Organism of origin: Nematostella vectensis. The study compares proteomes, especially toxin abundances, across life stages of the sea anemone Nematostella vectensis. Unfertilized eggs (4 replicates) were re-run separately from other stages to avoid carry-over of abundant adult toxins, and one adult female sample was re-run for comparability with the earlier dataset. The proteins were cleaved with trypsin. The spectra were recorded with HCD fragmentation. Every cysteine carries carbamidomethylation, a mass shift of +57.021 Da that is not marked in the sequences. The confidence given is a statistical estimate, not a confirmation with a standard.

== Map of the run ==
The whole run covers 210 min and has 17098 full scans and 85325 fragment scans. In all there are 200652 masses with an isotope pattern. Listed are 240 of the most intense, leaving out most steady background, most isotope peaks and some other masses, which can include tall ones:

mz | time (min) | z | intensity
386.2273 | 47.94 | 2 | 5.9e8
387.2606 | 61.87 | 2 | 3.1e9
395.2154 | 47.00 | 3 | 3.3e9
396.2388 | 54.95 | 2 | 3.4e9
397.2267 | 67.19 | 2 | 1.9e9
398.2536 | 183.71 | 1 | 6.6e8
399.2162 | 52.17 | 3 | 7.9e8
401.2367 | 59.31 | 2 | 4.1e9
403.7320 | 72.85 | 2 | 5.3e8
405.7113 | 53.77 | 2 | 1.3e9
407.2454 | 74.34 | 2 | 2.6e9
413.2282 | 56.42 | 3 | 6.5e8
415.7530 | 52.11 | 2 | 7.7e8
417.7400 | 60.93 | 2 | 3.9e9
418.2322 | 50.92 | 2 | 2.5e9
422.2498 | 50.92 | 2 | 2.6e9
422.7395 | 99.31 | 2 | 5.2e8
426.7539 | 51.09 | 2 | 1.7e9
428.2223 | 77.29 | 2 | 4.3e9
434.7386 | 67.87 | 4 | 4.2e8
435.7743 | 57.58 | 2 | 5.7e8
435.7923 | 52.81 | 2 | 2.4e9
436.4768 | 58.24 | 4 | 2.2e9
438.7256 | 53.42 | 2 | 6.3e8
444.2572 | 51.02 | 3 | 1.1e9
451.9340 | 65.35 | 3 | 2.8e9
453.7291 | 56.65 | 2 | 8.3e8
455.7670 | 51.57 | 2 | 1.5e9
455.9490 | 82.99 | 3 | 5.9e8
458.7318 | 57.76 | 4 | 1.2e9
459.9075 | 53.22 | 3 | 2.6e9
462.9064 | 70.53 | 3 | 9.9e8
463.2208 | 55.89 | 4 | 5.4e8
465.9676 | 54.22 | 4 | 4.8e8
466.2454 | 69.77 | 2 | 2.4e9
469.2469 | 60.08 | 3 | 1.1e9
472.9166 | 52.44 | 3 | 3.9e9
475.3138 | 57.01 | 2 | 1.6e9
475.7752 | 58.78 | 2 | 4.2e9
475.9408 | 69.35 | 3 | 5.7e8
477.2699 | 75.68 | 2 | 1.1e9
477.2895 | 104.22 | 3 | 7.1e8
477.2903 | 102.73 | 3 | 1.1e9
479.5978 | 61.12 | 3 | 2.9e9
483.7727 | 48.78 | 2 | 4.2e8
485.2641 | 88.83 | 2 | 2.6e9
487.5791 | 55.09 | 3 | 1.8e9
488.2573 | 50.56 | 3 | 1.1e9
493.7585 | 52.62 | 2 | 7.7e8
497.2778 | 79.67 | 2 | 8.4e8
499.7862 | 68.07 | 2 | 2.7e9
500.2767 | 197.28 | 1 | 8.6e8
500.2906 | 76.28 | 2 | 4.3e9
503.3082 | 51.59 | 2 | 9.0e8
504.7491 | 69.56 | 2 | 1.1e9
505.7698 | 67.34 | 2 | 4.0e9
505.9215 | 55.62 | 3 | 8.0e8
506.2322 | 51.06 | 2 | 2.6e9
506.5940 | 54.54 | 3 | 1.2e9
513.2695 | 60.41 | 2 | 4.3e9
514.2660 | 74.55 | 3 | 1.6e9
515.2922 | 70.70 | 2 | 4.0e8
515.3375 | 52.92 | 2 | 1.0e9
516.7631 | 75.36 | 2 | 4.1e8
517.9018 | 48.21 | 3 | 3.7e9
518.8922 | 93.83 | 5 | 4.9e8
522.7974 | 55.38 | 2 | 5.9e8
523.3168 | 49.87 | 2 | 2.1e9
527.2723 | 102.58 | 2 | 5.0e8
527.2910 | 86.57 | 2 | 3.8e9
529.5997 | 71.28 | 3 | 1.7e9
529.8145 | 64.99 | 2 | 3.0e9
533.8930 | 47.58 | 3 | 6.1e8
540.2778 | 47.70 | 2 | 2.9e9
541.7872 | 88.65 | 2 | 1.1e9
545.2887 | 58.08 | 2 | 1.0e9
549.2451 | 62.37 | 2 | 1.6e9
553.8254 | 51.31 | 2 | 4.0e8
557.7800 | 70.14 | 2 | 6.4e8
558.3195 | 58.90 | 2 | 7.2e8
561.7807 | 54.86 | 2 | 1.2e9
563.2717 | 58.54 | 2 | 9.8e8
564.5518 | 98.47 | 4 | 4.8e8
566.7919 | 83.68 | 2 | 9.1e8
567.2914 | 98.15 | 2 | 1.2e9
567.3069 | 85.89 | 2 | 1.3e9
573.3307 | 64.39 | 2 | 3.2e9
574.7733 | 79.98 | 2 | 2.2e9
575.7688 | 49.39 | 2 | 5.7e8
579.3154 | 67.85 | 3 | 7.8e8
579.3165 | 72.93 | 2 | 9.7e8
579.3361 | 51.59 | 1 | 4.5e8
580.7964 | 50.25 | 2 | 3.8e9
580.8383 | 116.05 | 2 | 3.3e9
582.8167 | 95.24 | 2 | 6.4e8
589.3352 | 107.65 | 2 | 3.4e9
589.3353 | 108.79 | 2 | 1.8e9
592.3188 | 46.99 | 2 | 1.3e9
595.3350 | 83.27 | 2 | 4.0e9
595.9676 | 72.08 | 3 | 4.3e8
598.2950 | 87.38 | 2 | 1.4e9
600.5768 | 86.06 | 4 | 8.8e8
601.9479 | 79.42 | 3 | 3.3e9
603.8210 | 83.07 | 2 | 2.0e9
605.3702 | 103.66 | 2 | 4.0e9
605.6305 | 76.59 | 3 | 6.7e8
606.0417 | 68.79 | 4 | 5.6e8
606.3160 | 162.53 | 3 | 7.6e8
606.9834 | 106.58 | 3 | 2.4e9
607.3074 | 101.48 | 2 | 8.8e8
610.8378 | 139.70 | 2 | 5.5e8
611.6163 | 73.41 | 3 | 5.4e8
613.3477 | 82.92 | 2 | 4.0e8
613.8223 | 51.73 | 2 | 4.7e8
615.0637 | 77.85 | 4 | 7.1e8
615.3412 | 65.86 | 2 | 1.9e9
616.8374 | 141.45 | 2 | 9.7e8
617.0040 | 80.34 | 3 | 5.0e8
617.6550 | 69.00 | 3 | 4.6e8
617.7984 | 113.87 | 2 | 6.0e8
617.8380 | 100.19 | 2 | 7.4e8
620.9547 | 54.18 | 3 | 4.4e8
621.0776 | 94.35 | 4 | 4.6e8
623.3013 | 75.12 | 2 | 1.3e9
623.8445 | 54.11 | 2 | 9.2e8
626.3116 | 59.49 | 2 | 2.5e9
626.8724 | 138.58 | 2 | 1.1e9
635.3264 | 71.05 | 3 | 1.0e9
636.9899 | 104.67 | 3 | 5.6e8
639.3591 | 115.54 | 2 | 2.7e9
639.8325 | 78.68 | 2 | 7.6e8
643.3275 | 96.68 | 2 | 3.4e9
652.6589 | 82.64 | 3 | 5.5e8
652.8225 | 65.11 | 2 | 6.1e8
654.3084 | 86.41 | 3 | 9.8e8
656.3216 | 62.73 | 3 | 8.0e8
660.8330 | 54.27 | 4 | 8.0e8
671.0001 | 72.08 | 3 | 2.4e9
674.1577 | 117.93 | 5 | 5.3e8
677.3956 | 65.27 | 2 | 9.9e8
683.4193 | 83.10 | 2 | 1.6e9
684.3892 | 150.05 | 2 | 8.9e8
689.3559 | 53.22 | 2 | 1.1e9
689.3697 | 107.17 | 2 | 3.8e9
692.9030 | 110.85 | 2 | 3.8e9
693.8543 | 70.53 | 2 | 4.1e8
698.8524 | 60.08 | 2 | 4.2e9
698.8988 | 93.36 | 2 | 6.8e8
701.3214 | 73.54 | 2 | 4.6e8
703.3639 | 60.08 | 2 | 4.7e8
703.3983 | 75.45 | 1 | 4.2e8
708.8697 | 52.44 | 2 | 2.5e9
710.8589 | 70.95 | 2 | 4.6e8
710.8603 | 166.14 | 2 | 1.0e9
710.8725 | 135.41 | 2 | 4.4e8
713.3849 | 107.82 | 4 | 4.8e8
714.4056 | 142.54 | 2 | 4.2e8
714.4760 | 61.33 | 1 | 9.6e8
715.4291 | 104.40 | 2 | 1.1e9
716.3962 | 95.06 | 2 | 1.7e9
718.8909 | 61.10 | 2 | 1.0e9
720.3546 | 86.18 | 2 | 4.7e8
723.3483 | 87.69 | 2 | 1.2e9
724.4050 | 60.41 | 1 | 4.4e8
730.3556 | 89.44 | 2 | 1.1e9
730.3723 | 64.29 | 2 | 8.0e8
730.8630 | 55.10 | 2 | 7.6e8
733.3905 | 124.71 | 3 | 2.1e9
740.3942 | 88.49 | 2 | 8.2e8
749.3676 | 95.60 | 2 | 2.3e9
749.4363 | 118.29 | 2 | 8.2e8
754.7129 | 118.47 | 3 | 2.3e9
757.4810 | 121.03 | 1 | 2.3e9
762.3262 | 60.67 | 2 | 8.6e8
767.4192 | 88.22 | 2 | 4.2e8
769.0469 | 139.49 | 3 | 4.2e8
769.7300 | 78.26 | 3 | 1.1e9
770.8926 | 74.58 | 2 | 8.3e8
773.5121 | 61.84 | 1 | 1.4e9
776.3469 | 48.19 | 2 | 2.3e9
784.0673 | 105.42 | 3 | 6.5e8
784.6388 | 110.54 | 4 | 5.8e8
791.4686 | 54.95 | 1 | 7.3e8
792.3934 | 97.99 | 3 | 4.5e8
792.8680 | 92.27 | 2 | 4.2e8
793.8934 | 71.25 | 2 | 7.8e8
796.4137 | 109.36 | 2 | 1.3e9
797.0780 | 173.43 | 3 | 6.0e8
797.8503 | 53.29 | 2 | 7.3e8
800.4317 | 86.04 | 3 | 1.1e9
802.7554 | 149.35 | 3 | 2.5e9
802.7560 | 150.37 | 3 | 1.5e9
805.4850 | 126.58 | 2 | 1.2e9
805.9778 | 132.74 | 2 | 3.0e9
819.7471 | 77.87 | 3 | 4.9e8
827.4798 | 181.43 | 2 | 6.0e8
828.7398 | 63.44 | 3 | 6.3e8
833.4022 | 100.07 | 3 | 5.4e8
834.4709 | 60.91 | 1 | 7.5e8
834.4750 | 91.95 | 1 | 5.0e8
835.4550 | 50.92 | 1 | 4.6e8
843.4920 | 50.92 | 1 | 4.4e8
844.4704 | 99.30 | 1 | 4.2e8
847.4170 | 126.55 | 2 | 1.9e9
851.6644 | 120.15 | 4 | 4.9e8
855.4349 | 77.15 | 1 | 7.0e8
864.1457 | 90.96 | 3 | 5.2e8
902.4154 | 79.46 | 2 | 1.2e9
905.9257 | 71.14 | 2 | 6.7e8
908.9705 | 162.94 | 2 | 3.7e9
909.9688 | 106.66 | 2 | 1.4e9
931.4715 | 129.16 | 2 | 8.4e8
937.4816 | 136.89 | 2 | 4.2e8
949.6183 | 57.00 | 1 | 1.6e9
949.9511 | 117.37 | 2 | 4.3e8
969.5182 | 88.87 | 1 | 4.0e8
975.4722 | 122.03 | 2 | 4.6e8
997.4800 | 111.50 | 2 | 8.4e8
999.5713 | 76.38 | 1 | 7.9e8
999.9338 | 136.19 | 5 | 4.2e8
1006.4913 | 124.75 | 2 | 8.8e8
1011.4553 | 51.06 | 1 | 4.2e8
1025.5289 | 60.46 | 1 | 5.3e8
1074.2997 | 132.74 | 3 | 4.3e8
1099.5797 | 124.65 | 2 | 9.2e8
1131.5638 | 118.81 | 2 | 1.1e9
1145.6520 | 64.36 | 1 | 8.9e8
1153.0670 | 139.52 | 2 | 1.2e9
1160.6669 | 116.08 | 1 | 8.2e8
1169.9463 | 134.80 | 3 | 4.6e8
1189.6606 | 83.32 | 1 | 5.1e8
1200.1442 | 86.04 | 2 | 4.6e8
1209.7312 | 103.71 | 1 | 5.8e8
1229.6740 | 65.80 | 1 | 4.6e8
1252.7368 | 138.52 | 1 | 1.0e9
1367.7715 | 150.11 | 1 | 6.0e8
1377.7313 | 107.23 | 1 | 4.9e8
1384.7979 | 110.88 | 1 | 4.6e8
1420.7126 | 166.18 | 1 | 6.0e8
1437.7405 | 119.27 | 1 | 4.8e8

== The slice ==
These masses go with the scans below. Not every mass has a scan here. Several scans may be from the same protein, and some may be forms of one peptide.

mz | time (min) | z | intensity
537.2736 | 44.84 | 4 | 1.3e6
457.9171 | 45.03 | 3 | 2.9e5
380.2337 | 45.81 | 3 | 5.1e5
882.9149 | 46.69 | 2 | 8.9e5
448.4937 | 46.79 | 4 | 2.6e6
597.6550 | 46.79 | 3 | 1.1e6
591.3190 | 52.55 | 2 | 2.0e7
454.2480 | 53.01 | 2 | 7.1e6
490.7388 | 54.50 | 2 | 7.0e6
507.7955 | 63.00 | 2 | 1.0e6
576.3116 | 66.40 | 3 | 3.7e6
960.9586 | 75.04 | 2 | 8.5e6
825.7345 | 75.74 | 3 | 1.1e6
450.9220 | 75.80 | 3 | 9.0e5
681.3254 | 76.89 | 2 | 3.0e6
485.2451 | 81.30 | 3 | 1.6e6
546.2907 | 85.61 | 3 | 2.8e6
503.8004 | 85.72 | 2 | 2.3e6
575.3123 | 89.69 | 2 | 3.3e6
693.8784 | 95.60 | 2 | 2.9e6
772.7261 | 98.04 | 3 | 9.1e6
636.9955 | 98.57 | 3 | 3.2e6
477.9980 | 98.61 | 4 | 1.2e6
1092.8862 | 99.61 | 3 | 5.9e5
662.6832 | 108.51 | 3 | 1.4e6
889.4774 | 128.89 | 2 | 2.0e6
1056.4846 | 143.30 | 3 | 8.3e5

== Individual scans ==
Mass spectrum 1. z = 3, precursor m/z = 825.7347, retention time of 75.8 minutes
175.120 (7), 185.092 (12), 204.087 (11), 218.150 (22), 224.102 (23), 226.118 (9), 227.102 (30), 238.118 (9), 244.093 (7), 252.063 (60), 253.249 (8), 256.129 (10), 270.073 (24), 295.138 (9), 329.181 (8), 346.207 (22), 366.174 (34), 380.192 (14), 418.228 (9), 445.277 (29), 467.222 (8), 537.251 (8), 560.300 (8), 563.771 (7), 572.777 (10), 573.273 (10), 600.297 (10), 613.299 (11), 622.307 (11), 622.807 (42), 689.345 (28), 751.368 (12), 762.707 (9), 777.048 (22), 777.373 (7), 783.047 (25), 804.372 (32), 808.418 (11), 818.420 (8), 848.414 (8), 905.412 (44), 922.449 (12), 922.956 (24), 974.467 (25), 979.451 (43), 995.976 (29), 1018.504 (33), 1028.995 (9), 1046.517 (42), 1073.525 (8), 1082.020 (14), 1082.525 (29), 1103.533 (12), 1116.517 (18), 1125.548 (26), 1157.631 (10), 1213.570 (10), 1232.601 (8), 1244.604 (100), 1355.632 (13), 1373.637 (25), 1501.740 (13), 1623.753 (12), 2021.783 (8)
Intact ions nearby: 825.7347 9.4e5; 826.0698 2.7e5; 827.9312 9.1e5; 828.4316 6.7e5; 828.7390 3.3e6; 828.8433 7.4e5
Call: AGPSATFNEVKEPELTDEDVQAK
Probability correct: 0.99
Explained peaks: 185.092 = internal-PS, 218.150 = y2, 226.118 = b3, 227.102 = internal-EP, 238.118 = internal-PSA-18, 244.093 = internal-NE, 256.129 = internal-PSA, 295.138 = b4-18, 329.181 = y3-17, 346.207 = y3, 366.174 = b5-18, 445.277 = y4, 467.222 = b6-18, 560.300 = y5, 622.807 = y11^2, 689.345 = y6, 751.368 = y13^2, 777.373 = b15-17^2, 783.047 = y21^3, 804.372 = y7, 905.412 = y8, 922.449 = y16^2, 922.956 = y16^2 M+1, 974.467 = b10, 995.976 = y17^2, 1018.504 = y9, 1046.517 = y18^2, 1073.525 = y19-17^2, 1082.020 = y19^2, 1082.525 = y19^2 M+1, 1116.517 = y20-18^2, 1125.548 = y20^2, 1213.570 = b12-18, 1244.604 = y11, 1355.632 = y12-18, 1373.637 = y12, 1501.740 = y13

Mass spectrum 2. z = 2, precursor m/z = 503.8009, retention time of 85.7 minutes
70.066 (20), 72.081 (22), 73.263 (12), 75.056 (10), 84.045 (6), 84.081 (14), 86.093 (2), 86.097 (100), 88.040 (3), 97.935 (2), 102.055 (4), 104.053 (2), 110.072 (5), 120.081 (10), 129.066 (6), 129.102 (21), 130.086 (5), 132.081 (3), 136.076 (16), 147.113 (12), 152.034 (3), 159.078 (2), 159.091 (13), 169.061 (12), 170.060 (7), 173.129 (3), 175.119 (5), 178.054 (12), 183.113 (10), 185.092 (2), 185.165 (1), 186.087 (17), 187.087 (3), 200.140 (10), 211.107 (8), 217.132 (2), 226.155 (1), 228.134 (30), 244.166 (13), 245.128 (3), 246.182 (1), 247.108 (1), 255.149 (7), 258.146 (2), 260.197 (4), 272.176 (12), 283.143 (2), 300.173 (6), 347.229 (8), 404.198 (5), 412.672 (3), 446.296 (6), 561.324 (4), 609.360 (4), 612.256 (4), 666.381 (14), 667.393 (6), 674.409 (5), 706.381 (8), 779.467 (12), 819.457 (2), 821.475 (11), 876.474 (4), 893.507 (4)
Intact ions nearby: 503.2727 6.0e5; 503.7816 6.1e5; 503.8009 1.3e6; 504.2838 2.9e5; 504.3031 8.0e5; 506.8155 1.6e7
Call: LNLGYVSLK
Probability correct: 0.99
Explained peaks: 72.081 = Imm-V, 84.081 = Imm-K-17, 86.097 = Imm-L/I, 129.102 = y1-18, 130.086 = y1-17, 136.076 = Imm-Y, 147.113 = y1, 200.140 = a2, 211.107 = b2-17, 228.134 = b2, 260.197 = y2, 347.229 = y3, 446.296 = y4, 609.360 = y5, 666.381 = y6, 779.467 = y7, 876.474 = y8-17, 893.507 = y8

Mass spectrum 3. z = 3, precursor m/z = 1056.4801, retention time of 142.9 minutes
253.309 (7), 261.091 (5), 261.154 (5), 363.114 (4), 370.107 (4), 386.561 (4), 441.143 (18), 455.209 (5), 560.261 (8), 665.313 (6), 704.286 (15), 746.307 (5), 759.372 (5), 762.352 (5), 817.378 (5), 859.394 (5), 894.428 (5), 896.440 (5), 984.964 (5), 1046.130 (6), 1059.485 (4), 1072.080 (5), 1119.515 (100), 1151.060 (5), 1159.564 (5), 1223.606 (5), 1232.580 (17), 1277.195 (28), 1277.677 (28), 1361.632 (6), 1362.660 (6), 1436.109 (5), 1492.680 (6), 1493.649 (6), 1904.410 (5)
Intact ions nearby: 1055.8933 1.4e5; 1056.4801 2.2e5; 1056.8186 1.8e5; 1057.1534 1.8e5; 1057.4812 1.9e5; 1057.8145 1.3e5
Call: ACMNQVLAMQTGQELMEIPEEVCLMNK
Probability correct: 0.90
Explained peaks: 261.091 = internal-ME, 261.154 = y2, 363.114 = b3, 455.209 = internal-PEEV, 560.261 = y9^2, 665.313 = y5, 704.286 = b6, 817.378 = b7, 859.394 = y14-17^2, 1119.515 = y9, 1232.580 = y10, 1361.632 = y11, 1492.680 = y12

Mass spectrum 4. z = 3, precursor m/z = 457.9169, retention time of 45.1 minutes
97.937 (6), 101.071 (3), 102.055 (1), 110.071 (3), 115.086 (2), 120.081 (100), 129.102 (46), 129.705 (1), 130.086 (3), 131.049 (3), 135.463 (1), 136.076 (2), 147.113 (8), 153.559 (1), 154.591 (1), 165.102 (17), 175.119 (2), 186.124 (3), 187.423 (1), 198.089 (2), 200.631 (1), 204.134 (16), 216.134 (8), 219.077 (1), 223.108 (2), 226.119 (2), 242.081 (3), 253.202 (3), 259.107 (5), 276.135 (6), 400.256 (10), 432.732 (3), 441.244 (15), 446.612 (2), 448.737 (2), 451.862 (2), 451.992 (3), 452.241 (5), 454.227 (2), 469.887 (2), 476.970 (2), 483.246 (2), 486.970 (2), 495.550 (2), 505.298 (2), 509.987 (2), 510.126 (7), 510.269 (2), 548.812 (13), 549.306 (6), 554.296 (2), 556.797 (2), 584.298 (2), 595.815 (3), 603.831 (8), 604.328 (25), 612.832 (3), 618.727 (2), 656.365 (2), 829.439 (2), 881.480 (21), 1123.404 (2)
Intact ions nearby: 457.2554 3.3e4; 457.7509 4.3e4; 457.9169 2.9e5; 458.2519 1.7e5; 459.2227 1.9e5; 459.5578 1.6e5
Call: FQSKPQQQPVGK
Probability correct: 0.99
Explained peaks: 101.071 = Imm-Q, 120.081 = Imm-F, 129.102 = y1-18, 130.086 = y1-17, 147.113 = y1, 186.124 = y2-18, 200.631 = y4^2, 204.134 = y2, 216.134 = internal-SK, 226.119 = internal-PQ, 259.107 = b2-17, 276.135 = b2, 400.256 = y4, 432.732 = y8-17^2, 441.244 = y8^2, 452.241 = precursor-17^3, 505.298 = y9^2, 548.812 = y10^2, 603.831 = y11-18^2, 604.328 = y11-17^2, 612.832 = y11^2, 656.365 = y6, 881.480 = y8

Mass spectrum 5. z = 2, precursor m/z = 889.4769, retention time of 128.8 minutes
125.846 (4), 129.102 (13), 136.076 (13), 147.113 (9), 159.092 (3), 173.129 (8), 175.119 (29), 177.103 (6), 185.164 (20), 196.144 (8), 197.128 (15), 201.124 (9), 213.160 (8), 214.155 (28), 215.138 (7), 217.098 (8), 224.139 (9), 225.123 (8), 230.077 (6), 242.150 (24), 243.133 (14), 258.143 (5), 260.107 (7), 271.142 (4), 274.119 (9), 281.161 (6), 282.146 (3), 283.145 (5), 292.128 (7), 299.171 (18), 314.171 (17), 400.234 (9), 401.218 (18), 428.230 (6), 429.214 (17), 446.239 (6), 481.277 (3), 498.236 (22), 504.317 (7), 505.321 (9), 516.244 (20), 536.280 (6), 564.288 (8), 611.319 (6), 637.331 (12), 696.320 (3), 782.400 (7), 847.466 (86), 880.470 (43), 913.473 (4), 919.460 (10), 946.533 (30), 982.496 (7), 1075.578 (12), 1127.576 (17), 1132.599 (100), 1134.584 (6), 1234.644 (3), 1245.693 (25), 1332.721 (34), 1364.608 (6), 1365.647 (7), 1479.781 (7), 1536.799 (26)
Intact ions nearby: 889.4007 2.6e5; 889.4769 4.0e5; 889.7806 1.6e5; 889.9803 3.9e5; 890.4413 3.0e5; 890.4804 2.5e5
Call: QLGFSIGEVPITFVDR
Probability correct: 0.99
Explained peaks: 173.129 = internal-SI-28, 175.119 = y1, 197.128 = internal-VP, 201.124 = internal-SI, 214.155 = a2, 215.138 = internal-IT, 224.139 = b2-18, 225.123 = b2-17, 242.150 = b2, 258.143 = internal-SIG, 274.119 = internal-GFS-18, 281.161 = b3-18, 282.146 = b3-17, 292.128 = internal-GFS, 299.171 = b3, 428.230 = b4-18, 429.214 = b4-17, 446.239 = b4, 516.244 = b5-17, 536.280 = y4, 637.331 = y5, 847.466 = y7, 880.470 = precursor-18^2, 913.473 = b9-18, 946.533 = y8, 1075.578 = y9, 1132.599 = y10, 1245.693 = y11, 1332.721 = y12, 1479.781 = y13, 1536.799 = y14

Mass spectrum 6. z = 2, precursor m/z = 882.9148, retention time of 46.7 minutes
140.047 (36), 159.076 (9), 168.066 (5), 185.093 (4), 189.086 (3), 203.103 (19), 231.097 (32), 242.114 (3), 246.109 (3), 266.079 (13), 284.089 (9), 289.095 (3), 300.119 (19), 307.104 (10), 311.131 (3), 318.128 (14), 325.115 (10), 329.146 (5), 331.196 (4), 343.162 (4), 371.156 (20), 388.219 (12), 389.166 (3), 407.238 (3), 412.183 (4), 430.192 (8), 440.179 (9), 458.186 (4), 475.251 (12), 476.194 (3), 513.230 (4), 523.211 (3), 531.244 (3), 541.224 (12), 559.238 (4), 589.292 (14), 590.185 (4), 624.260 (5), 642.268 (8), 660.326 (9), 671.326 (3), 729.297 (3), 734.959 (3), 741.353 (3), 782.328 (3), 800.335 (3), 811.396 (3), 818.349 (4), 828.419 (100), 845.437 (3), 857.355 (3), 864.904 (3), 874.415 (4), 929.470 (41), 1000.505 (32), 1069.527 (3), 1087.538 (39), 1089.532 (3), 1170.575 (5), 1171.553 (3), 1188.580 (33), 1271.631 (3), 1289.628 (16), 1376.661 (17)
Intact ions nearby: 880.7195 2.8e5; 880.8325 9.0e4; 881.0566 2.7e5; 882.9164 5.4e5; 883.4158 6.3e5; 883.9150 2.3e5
Call: TESASTTSATPAANSGPSK
Probability correct: 0.99
Explained peaks: 159.076 = internal-SA, 185.093 = internal-PS, 189.086 = internal-ST, 203.103 = a2, 231.097 = b2, 242.114 = internal-SGP, 246.109 = internal-SAS, 300.119 = b3-18, 318.128 = b3, 329.146 = internal-SGPS, 331.196 = y3, 371.156 = b4-18, 388.219 = y4, 389.166 = b4, 458.186 = b5-18, 475.251 = y5, 476.194 = b5, 559.238 = b6-18, 589.292 = y6, 660.326 = y7, 811.396 = y9-17, 818.349 = b9-18, 828.419 = y9, 929.470 = y10, 1000.505 = y11, 1069.527 = y12-18, 1087.538 = y12, 1170.575 = y13-18, 1171.553 = y13-17, 1188.580 = y13, 1271.631 = y14-18, 1289.628 = y14, 1376.661 = y15

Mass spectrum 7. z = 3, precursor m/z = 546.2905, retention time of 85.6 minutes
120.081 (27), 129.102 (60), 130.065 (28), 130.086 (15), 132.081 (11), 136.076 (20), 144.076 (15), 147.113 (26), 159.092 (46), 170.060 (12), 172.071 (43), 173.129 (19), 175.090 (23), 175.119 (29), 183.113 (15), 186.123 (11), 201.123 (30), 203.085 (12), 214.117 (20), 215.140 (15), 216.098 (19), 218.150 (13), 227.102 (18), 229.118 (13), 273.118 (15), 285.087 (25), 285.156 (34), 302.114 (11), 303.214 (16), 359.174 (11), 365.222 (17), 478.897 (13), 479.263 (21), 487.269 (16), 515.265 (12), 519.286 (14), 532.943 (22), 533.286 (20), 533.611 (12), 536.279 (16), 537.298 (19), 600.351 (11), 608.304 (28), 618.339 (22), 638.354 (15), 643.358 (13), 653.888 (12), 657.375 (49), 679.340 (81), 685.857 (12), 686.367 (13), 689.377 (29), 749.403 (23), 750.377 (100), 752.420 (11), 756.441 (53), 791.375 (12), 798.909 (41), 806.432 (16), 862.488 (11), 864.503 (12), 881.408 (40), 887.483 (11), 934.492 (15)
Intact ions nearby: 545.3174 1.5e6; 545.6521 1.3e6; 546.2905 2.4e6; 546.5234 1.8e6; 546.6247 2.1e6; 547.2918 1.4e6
Call: LKGGMLGVMAAENFAK
Probability correct: 0.99
Explained peaks: 120.081 = Imm-F, 129.102 = y1-18, 130.086 = y1-17, 147.113 = y1, 183.113 = y3^2, 201.123 = y2-17, 218.150 = y2, 359.174 = internal-GGML, 365.222 = y3, 479.263 = y4, 487.269 = b5, 600.351 = b6, 608.304 = y5, 657.375 = b7, 679.340 = y6, 750.377 = y7, 756.441 = b8, 887.483 = b9

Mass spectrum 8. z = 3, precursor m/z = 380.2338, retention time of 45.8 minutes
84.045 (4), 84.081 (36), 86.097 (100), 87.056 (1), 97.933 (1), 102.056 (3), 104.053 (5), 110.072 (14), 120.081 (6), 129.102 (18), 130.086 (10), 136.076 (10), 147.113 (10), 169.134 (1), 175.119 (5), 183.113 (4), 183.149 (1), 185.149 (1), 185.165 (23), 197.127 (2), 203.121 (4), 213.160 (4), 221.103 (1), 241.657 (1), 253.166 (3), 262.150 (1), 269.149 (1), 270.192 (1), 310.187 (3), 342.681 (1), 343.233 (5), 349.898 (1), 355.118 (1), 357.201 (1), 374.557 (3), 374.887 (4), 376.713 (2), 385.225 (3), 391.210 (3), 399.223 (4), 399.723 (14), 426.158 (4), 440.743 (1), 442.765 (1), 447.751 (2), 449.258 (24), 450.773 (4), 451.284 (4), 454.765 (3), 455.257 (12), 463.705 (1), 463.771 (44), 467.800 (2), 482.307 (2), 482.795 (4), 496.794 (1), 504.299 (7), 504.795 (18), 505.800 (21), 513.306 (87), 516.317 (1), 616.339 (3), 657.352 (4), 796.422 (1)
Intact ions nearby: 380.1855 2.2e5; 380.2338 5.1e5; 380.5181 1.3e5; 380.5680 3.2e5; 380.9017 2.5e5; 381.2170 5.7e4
Call: IVLRPRPCK
Probability correct: 0.95
Explained peaks: 84.081 = Imm-K-17, 86.097 = Imm-L/I, 129.102 = y1-18, 130.086 = y1-17, 147.113 = y1, 185.165 = a2, 213.160 = b2, 270.192 = internal-LR, 374.557 = precursor-17^3, 455.257 = y7-17^2, 463.771 = y7^2, 496.794 = b8^2, 504.795 = y8-17^2, 513.306 = y8^2, 657.352 = y5, 796.422 = y6-17

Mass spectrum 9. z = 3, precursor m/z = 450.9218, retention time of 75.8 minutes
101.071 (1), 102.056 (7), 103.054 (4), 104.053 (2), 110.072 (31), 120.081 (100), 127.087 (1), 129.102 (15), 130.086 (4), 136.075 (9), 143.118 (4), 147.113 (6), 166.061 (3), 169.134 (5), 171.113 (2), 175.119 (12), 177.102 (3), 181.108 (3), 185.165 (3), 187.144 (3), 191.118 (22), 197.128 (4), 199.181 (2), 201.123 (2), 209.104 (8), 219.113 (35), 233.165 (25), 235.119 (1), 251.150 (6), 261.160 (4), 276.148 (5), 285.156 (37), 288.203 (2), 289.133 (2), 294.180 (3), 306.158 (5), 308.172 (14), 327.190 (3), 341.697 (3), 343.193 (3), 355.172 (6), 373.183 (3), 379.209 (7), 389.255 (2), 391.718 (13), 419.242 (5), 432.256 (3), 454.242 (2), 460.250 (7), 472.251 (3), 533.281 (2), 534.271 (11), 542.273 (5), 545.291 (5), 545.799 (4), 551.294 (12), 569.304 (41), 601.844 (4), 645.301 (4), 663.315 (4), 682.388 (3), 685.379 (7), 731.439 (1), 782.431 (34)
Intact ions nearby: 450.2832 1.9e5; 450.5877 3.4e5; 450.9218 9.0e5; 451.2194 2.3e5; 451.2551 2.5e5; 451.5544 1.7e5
Call: FLVAHPPQVWR as its M+1 isotope
Probability correct: 0.99
Explained peaks: 101.071 = Imm-Q, 110.072 = Imm-H, 120.081 = Imm-F, 143.118 = internal-VA-28, 171.113 = internal-VA, 175.119 = y1, 181.108 = internal-AH-28, 209.104 = internal-AH, 233.165 = a2, 235.119 = internal-HP, 261.160 = b2, 306.158 = internal-AHP, 308.172 = internal-VAH, 343.193 = y5^2, 391.718 = y6^2, 460.250 = y7^2, 601.844 = y10^2, 685.379 = y5, 782.431 = y6

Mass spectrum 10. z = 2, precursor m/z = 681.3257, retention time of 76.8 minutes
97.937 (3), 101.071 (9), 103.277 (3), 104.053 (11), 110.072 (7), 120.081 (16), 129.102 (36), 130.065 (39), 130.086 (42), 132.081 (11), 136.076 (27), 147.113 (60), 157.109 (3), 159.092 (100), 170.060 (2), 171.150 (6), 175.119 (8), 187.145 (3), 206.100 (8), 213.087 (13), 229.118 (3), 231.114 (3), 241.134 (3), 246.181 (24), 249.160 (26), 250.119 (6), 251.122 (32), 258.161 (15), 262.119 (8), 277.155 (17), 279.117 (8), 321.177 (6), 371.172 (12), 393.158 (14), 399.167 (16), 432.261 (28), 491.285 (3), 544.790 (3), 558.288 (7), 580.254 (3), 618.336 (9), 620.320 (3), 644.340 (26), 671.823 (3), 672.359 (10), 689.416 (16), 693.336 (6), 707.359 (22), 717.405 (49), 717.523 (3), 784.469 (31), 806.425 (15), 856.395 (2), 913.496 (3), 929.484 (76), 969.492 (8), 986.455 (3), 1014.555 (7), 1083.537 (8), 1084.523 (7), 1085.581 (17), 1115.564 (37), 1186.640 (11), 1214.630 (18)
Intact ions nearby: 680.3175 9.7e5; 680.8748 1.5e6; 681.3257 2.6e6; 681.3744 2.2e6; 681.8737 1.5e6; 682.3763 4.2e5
Call: MFNYVSEGISSK
Probability correct: 0.99
Explained peaks: 104.053 = Imm-M, 120.081 = Imm-F, 129.102 = y1-18, 130.086 = y1-17, 136.076 = Imm-Y, 147.113 = y1, 251.122 = a2, 279.117 = b2, 321.177 = y3, 393.158 = b3, 491.285 = y5, 620.320 = y6, 707.359 = y7, 806.425 = y8, 969.492 = y9, 1083.537 = y10

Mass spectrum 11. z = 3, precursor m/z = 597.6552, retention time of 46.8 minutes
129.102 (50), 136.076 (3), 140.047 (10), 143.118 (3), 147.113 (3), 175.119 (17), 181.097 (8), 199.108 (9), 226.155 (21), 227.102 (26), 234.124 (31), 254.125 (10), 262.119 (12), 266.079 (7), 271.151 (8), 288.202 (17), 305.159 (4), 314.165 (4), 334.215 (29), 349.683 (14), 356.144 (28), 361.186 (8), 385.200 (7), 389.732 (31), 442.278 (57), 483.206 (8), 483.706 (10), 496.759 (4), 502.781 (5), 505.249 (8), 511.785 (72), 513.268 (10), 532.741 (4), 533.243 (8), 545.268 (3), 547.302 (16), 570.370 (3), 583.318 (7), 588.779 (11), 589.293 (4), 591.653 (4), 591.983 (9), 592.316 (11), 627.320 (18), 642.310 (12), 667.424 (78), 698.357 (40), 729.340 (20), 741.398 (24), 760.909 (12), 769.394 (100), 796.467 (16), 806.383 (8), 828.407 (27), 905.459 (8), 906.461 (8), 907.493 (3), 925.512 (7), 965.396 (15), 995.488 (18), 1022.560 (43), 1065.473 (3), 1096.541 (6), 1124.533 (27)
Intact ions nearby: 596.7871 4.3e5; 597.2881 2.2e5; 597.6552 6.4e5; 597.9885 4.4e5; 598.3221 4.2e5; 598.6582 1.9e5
Call: NRPSTAAAPEEPKPVAR
Probability correct: 0.99
Explained peaks: 175.119 = y1, 199.108 = internal-PE-28, 226.155 = internal-PK, 227.102 = internal-PE, 254.125 = b2-17, 271.151 = b2, 305.159 = b6-18^2, 314.165 = b6^2, 334.215 = y6^2, 349.683 = b7^2, 356.144 = internal-PEE, 385.200 = b8^2, 389.732 = y7-18^2, 442.278 = y4, 502.781 = y9-18^2, 511.785 = y9^2, 547.302 = y10^2, 570.370 = y5, 591.653 = precursor-18^3, 591.983 = precursor-17^3, 592.316 = precursor-17^3 M+1, 627.320 = b6, 667.424 = y6, 698.357 = b7, 741.398 = a8, 760.909 = y15^2, 769.394 = b8, 796.467 = y7, 907.493 = y8-18, 925.512 = y8, 995.488 = b10, 1022.560 = y9, 1096.541 = a11, 1124.533 = b11

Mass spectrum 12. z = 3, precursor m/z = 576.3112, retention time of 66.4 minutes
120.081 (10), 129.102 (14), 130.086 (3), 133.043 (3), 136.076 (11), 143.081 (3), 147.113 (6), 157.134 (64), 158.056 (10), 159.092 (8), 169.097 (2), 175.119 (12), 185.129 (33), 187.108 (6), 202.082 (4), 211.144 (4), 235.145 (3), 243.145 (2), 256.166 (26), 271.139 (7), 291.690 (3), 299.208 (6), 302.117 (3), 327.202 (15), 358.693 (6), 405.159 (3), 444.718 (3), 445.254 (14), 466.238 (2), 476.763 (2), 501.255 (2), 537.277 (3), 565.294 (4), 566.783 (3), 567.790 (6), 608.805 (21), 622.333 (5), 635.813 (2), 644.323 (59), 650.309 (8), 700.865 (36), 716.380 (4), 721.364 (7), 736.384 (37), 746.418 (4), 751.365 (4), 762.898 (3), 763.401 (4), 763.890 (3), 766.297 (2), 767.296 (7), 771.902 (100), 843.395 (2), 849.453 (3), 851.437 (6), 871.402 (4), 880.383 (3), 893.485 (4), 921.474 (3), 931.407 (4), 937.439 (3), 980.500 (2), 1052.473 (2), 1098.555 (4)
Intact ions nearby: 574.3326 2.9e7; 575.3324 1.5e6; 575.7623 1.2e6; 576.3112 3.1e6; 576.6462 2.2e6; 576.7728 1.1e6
Call: AIAAIASQIGDRDNGVR
Probability correct: 0.99
Explained peaks: 143.081 = internal-AA, 157.134 = a2, 175.119 = y1, 185.129 = b2, 256.166 = b3, 271.139 = internal-NGV, 299.208 = a4, 327.202 = b4, 358.693 = y6^2, 444.718 = y8^2, 445.254 = y4, 501.255 = y9^2, 565.294 = y10^2, 608.805 = y11^2, 635.813 = y12-17^2, 644.323 = y12^2, 700.865 = y13^2, 716.380 = y6, 736.384 = y14^2, 762.898 = y15-18^2, 763.401 = y15-18^2 M+1, 771.902 = y15^2, 871.402 = y8-17

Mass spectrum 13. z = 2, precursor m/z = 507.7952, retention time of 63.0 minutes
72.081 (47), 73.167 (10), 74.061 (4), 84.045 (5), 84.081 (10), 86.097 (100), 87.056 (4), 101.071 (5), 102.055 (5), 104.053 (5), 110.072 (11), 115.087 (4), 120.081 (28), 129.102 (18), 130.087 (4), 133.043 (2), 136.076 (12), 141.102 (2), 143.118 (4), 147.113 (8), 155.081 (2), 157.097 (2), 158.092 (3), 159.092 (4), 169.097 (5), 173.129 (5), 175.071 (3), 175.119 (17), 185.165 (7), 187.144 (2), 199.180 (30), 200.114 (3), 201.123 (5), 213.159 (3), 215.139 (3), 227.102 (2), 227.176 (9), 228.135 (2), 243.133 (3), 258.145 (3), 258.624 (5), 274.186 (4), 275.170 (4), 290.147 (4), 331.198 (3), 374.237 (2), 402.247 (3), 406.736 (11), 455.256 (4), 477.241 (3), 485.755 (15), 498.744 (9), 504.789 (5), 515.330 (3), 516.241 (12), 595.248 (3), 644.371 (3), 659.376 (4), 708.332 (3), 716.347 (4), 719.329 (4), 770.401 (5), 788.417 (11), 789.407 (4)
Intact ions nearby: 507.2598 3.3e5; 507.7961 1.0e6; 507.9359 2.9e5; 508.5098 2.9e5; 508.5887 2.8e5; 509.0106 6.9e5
Call: IIEGLDVQK
Probability correct: 0.98
Explained peaks: 72.081 = Imm-V, 84.045 = Imm-E-18, 84.081 = Imm-K-17, 86.097 = Imm-L/I, 101.071 = Imm-Q, 102.055 = Imm-E, 129.102 = y1-18, 130.087 = y1-17, 147.113 = y1, 199.180 = a2, 215.139 = internal-IE-28, 227.176 = b2, 228.135 = internal-VQ, 243.133 = internal-IE, 258.145 = y2-17, 275.170 = y2, 374.237 = y3, 659.376 = y6, 770.401 = y7-18, 788.417 = y7

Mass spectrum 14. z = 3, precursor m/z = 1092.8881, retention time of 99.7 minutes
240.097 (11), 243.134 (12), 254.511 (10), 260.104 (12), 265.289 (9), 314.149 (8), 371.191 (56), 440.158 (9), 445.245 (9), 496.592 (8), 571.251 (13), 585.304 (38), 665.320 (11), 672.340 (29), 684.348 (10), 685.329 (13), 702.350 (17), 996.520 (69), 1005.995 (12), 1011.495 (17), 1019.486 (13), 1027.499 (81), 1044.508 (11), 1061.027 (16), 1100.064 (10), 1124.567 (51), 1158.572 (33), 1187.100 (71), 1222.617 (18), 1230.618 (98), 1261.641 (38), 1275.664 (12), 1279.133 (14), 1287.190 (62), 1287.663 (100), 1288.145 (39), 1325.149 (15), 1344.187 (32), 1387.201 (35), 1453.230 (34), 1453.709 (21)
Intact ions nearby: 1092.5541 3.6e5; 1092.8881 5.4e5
Call: IEQMSLLSGPVVSSSLEQQHGAPNLSPQANR as its M+2 isotope
Probability correct: 0.90
Explained peaks: 243.134 = b2, 260.104 = internal-QM, 371.191 = b3, 445.245 = internal-MSLL, 571.251 = b5-18, 585.304 = y5, 672.340 = y6, 684.348 = b6-18, 685.329 = b6-17, 702.350 = b6, 996.520 = y9, 1124.567 = y11, 1158.572 = y22^2, 1187.100 = y23^2, 1230.618 = y24^2, 1261.641 = y12, 1387.201 = y27^2

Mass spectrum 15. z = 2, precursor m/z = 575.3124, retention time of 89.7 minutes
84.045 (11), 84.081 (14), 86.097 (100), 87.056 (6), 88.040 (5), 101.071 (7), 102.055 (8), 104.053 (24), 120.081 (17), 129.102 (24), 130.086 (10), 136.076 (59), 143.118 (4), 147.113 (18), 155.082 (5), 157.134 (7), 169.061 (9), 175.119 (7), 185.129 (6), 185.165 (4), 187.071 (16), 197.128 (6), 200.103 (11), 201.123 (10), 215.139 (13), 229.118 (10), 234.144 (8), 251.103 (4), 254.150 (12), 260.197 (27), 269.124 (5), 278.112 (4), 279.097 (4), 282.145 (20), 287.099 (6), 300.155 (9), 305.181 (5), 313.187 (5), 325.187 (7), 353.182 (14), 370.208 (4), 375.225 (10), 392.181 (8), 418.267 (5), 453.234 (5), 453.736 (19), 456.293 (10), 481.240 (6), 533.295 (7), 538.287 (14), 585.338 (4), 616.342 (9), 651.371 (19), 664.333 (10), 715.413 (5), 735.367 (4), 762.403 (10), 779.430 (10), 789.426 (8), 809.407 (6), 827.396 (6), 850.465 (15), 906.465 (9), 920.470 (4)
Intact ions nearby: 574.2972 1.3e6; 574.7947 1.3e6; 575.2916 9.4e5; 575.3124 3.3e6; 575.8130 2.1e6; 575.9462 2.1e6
Call: EGLAQLYDLK
Probability correct: 0.99
Explained peaks: 84.045 = Imm-E-18, 84.081 = Imm-K-17, 86.097 = Imm-L/I, 88.040 = Imm-D, 101.071 = Imm-Q, 102.055 = a1, 129.102 = y1-18, 130.086 = y1-17, 136.076 = Imm-Y, 147.113 = y1, 157.134 = internal-LA-28, 169.061 = b2-18, 185.129 = internal-LA, 187.071 = b2, 200.103 = internal-AQ, 201.123 = internal-DL-28, 229.118 = internal-DL, 251.103 = internal-YD-28, 260.197 = y2, 279.097 = internal-YD, 282.145 = b3-18, 300.155 = b3, 313.187 = internal-LAQ, 353.182 = b4-18, 370.208 = internal-GLAQ, 375.225 = y3, 392.181 = internal-LYD, 481.240 = b5-18, 538.287 = y4, 651.371 = y5, 762.403 = y6-17, 779.430 = y6, 850.465 = y7

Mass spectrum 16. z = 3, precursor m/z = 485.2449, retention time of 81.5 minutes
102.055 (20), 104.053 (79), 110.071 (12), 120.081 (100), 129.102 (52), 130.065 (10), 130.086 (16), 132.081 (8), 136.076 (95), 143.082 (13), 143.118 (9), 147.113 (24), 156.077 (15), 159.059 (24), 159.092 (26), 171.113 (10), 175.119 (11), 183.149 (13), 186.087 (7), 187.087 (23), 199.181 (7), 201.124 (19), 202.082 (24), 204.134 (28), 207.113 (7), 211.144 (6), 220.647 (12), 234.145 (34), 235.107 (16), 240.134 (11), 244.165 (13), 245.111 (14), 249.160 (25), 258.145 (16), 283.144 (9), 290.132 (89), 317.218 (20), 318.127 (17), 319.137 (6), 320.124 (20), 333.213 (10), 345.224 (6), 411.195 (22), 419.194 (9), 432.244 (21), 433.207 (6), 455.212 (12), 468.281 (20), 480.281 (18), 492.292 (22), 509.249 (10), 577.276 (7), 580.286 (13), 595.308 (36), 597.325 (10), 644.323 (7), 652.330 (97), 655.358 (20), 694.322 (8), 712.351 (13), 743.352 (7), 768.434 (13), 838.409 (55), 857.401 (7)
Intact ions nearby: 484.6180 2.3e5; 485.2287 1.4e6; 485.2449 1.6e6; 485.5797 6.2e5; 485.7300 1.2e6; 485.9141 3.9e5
Call: KEPIEDFYDIGK
Probability correct: 0.99
Explained peaks: 102.055 = Imm-E, 120.081 = Imm-F, 129.102 = y1-18, 130.086 = y1-17, 136.076 = Imm-Y, 147.113 = y1, 204.134 = y2, 240.134 = b2-18, 258.145 = b2, 317.218 = y3, 432.244 = y4, 455.212 = internal-PIED, 468.281 = b4, 595.308 = y5, 597.325 = b5, 712.351 = b6, 857.401 = y7

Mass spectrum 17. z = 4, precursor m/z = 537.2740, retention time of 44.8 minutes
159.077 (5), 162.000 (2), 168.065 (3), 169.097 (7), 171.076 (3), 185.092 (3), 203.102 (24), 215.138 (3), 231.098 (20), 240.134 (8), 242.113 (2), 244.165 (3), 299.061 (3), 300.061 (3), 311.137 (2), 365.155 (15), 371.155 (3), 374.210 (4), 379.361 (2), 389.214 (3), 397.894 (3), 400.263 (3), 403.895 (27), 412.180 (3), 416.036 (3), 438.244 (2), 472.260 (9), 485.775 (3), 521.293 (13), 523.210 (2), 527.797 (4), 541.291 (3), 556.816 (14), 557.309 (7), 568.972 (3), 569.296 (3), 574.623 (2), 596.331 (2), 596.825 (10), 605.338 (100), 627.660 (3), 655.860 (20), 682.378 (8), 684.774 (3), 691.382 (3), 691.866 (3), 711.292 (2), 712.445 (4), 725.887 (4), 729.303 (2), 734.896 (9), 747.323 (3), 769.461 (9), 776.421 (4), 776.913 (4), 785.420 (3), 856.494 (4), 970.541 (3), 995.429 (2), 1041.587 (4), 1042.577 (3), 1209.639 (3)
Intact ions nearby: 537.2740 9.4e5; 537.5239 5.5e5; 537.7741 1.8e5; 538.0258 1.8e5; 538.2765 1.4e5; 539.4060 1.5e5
Against scan 6, this peptide measures about 381.25 Da heavier. The peaks in common include scan 6's b2. Shifted by that mass: scan 6's y3 to 712.445 (y6 here), y4 to 769.461 (y7 here), y5 to 856.494 (y8 here), y6 to 970.541 (y9 here), y7 to 1041.587 (y10 here).
Call: TESASTTSATPAANSGPSKRPK
Probability correct: 0.99
Explained peaks: 159.077 = internal-SA, 169.097 = internal-PA, 185.092 = internal-PS, 203.102 = a2, 231.098 = b2, 240.134 = internal-PAA, 242.113 = internal-SGP, 244.165 = y2, 371.155 = b4-18, 400.263 = y3, 403.895 = y12^3, 485.775 = y9^2, 521.293 = y10^2, 556.816 = y11^2, 596.331 = y12-18^2, 596.825 = y12-17^2, 605.338 = y12^2, 655.860 = y13^2, 682.378 = y14-18^2, 691.382 = y14^2, 712.445 = y6, 725.887 = y15-18^2, 734.896 = y15^2, 769.461 = y7, 776.421 = y16-18^2, 776.913 = y16-17^2, 785.420 = y16^2, 856.494 = y8, 970.541 = y9, 1041.587 = y10

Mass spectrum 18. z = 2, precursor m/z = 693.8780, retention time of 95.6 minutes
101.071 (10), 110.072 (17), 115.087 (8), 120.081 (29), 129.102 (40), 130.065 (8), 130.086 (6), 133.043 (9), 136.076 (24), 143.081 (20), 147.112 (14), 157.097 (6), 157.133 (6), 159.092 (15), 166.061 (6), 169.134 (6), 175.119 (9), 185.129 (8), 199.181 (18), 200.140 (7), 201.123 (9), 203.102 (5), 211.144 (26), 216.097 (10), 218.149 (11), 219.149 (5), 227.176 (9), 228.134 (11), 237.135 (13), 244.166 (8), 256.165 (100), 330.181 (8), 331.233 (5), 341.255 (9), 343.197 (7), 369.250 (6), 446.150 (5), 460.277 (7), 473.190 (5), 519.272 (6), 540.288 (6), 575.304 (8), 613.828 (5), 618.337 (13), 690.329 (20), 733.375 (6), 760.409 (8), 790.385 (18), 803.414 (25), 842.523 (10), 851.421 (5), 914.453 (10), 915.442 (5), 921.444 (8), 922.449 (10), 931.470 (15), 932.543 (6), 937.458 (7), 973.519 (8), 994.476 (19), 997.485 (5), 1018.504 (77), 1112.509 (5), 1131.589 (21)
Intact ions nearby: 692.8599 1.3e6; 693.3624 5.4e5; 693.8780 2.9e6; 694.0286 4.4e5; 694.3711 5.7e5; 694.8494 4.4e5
Call: AALLSQIDDEIAK
Probability correct: 0.99
Explained peaks: 101.071 = Imm-Q, 115.087 = a2, 129.102 = y1-18, 130.086 = y1-17, 143.081 = b2, 147.112 = y1, 157.133 = internal-AL-28, 185.129 = internal-AL, 199.181 = internal-LL-28, 200.140 = y2-18, 201.123 = y2-17, 216.097 = internal-SQ, 218.149 = y2, 227.176 = internal-LL, 256.165 = b3, 331.233 = y3, 341.255 = a4, 369.250 = b4, 460.277 = y4, 473.190 = internal-IDDE, 575.304 = y5, 690.329 = y6, 803.414 = y7, 914.453 = y8-17, 931.470 = y8, 1018.504 = y9, 1131.589 = y10

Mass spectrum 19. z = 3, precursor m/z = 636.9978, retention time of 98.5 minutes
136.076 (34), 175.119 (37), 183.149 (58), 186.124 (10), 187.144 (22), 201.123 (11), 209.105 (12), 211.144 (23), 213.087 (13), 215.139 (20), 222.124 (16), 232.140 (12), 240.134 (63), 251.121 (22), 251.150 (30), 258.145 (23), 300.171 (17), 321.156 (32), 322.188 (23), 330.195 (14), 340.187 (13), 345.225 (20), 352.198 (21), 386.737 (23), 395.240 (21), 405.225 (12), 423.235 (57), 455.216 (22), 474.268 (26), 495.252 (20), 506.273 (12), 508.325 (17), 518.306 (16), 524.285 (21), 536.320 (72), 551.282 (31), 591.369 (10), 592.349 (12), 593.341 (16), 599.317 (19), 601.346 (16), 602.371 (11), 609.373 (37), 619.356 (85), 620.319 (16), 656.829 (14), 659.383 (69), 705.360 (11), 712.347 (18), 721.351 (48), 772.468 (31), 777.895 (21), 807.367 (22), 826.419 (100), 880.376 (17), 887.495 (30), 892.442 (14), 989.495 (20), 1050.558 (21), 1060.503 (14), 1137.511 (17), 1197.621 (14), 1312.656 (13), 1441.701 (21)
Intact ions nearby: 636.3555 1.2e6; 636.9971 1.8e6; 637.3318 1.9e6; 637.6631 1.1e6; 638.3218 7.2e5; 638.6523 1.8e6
Compared with scan 16, the neutral mass is about 455.26 Da heavier. Shared peaks include that scan's b2 and b6. Shifted by that mass: scan 16's y2 to 659.383 (y6 here), y3 to 772.468 (y7 here), y4 to 887.495 (y8 here), y5 to 1050.558 (y9 here), y7 to 1312.656 (y11 here).
Call: KEPIEDFYDIGKELGR
Probability correct: 0.99
Explained peaks: 136.076 = Imm-Y, 175.119 = y1, 183.149 = internal-PI-28, 186.124 = internal-GK, 211.144 = internal-PI, 232.140 = y2, 240.134 = b2-18, 258.145 = b2, 330.195 = y6^2, 340.187 = internal-EPI, 345.225 = y3, 386.737 = y7^2, 455.216 = internal-PIED, 474.268 = y4, 551.282 = y14^3, 599.317 = y10^2, 656.829 = y11^2, 659.383 = y6, 712.347 = b6, 721.351 = y12^2, 772.468 = y7, 777.895 = y13^2, 826.419 = y14^2, 887.495 = y8, 1050.558 = y9, 1137.511 = b9, 1197.621 = y10, 1312.656 = y11, 1441.701 = y12

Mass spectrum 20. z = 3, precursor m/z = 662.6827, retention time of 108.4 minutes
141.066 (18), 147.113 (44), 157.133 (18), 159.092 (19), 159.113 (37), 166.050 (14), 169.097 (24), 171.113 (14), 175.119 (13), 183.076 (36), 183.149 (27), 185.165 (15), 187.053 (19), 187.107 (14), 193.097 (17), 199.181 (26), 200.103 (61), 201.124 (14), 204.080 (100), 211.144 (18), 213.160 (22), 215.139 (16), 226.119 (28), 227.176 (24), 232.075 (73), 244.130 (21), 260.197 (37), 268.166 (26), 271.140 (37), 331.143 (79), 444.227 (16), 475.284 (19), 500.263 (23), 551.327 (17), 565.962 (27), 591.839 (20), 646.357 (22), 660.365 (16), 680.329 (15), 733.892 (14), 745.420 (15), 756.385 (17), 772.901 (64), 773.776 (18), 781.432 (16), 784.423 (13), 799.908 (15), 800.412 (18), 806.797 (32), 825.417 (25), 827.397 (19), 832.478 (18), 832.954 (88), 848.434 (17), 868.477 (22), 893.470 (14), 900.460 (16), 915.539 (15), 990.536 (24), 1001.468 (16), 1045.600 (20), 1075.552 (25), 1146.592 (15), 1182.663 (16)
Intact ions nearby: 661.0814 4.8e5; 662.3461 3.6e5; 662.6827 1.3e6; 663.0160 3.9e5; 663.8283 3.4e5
Call: AQAAVPAVMAHLGYDVMLK as its M+1 isotope
Probability correct: 0.90
Explained peaks: 147.113 = y1, 183.076 = b2-17, 200.103 = b2, 260.197 = y2, 268.166 = internal-AVP, 271.140 = b3, 772.901 = y14^2, 825.417 = y7, 893.470 = y17^2, 1075.552 = y9, 1146.592 = y10

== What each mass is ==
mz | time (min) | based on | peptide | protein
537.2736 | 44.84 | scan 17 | TESASTTSATPAANSGPSKRPK | TOG domain-containing protein (A7RZB8)
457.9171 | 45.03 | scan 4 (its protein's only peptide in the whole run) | FQSKPQQQPVGK | Uncharacterized protein (A7SDW4) (rests on one peptide)
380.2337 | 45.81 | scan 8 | IVLRPRPCK | Dolichol-phosphate mannosyltransferase subunit 1 (A7SAL0)
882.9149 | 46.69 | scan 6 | TESASTTSATPAANSGPSK | TOG domain-containing protein (A7RZB8)
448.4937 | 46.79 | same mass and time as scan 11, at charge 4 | NRPSTAAAPEEPKPVAR | TOG domain-containing protein (A7RZB8)
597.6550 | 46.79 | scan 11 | NRPSTAAAPEEPKPVAR | TOG domain-containing protein (A7RZB8)
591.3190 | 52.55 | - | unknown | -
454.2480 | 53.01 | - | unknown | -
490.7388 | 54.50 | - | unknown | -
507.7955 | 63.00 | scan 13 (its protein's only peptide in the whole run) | IIEGLDVQK | X-linked retinitis pigmentosa GTPase regulator (A7RV05) (rests on one peptide)
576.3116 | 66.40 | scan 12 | AIAAIASQIGDRDNGVR | TOG domain-containing protein (A7RZB8)
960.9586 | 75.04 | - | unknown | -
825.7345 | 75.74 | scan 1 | AGPSATFNEVKEPELTDEDVQAK | TOG domain-containing protein (A7RZB8)
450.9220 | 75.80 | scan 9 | FLVAHPPQVWR as its M+1 isotope | TOG domain-containing protein (A7RZB8)
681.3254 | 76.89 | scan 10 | MFNYVSEGISSK | TOG domain-containing protein (A7RZB8)
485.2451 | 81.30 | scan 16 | KEPIEDFYDIGK | Calcium/calmodulin-dependent protein kinase type IV (A7S1X1)
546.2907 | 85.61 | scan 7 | LKGGMLGVMAAENFAK | Calcium/calmodulin-dependent protein kinase type IV (A7S1X1)
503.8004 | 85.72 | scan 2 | LNLGYVSLK | TOG domain-containing protein (A7RZB8)
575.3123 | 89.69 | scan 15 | EGLAQLYDLK | TOG domain-containing protein (A7RZB8)
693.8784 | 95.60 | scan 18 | AALLSQIDDEIAK | TOG domain-containing protein (A7RZB8)
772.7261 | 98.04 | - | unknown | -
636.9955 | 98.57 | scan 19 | KEPIEDFYDIGKELGR | Calcium/calmodulin-dependent protein kinase type IV (A7S1X1)
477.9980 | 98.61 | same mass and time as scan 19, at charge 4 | KEPIEDFYDIGKELGR | Calcium/calmodulin-dependent protein kinase type IV (A7S1X1)
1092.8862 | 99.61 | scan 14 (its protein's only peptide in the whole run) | IEQMSLLSGPVVSSSLEQQHGAPNLSPQANR as its M+2 isotope | Uncharacterized protein (A7SDW4) (rests on one peptide)
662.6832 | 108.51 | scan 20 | AQAAVPAVMAHLGYDVMLK as its M+1 isotope | TOG domain-containing protein (A7RZB8)
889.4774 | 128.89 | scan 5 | QLGFSIGEVPITFVDR | Dolichol-phosphate mannosyltransferase subunit 1 (A7SAL0)
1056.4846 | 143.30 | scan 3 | ACMNQVLAMQTGQELMEIPEEVCLMNK | Class II aldolase/adducin N-terminal domain-containing protein (A7RYC2)

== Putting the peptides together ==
- Scans 1, 2, 6, 9, 10, 11, 12, 15, 17, 18 and 20: 11 peptides of TOG domain-containing protein (NEMVEDRAFT_v1g183698, A7RZB8). These scans cover residues 550-572, 688-696, 776-788, 1021-1039, 1082-1103, 1294-1305, 1336-1352, 1395-1411, 1711-1721 and 1827-1836 of its 1987 residues.
- Scans 4 and 14: 2 peptides of Uncharacterized protein (NEMVEDRAFT_v1g244574, A7SDW4). These scans cover residues 401-412 and 1199-1229 of its 1727 residues.
- Scans 5 and 8: 2 peptides of Dolichol-phosphate mannosyltransferase subunit 1 (NEMVEDRAFT_v1g168415, A7SAL0). These scans cover residues 65-73 and 187-202 of its 228 residues.
- Scans 7, 16 and 19: 3 peptides of Calcium/calmodulin-dependent protein kinase type IV (NEMVEDRAFT_v1g184645, A7S1X1). These scans cover residues 11-26 and 297-312 of its 318 residues.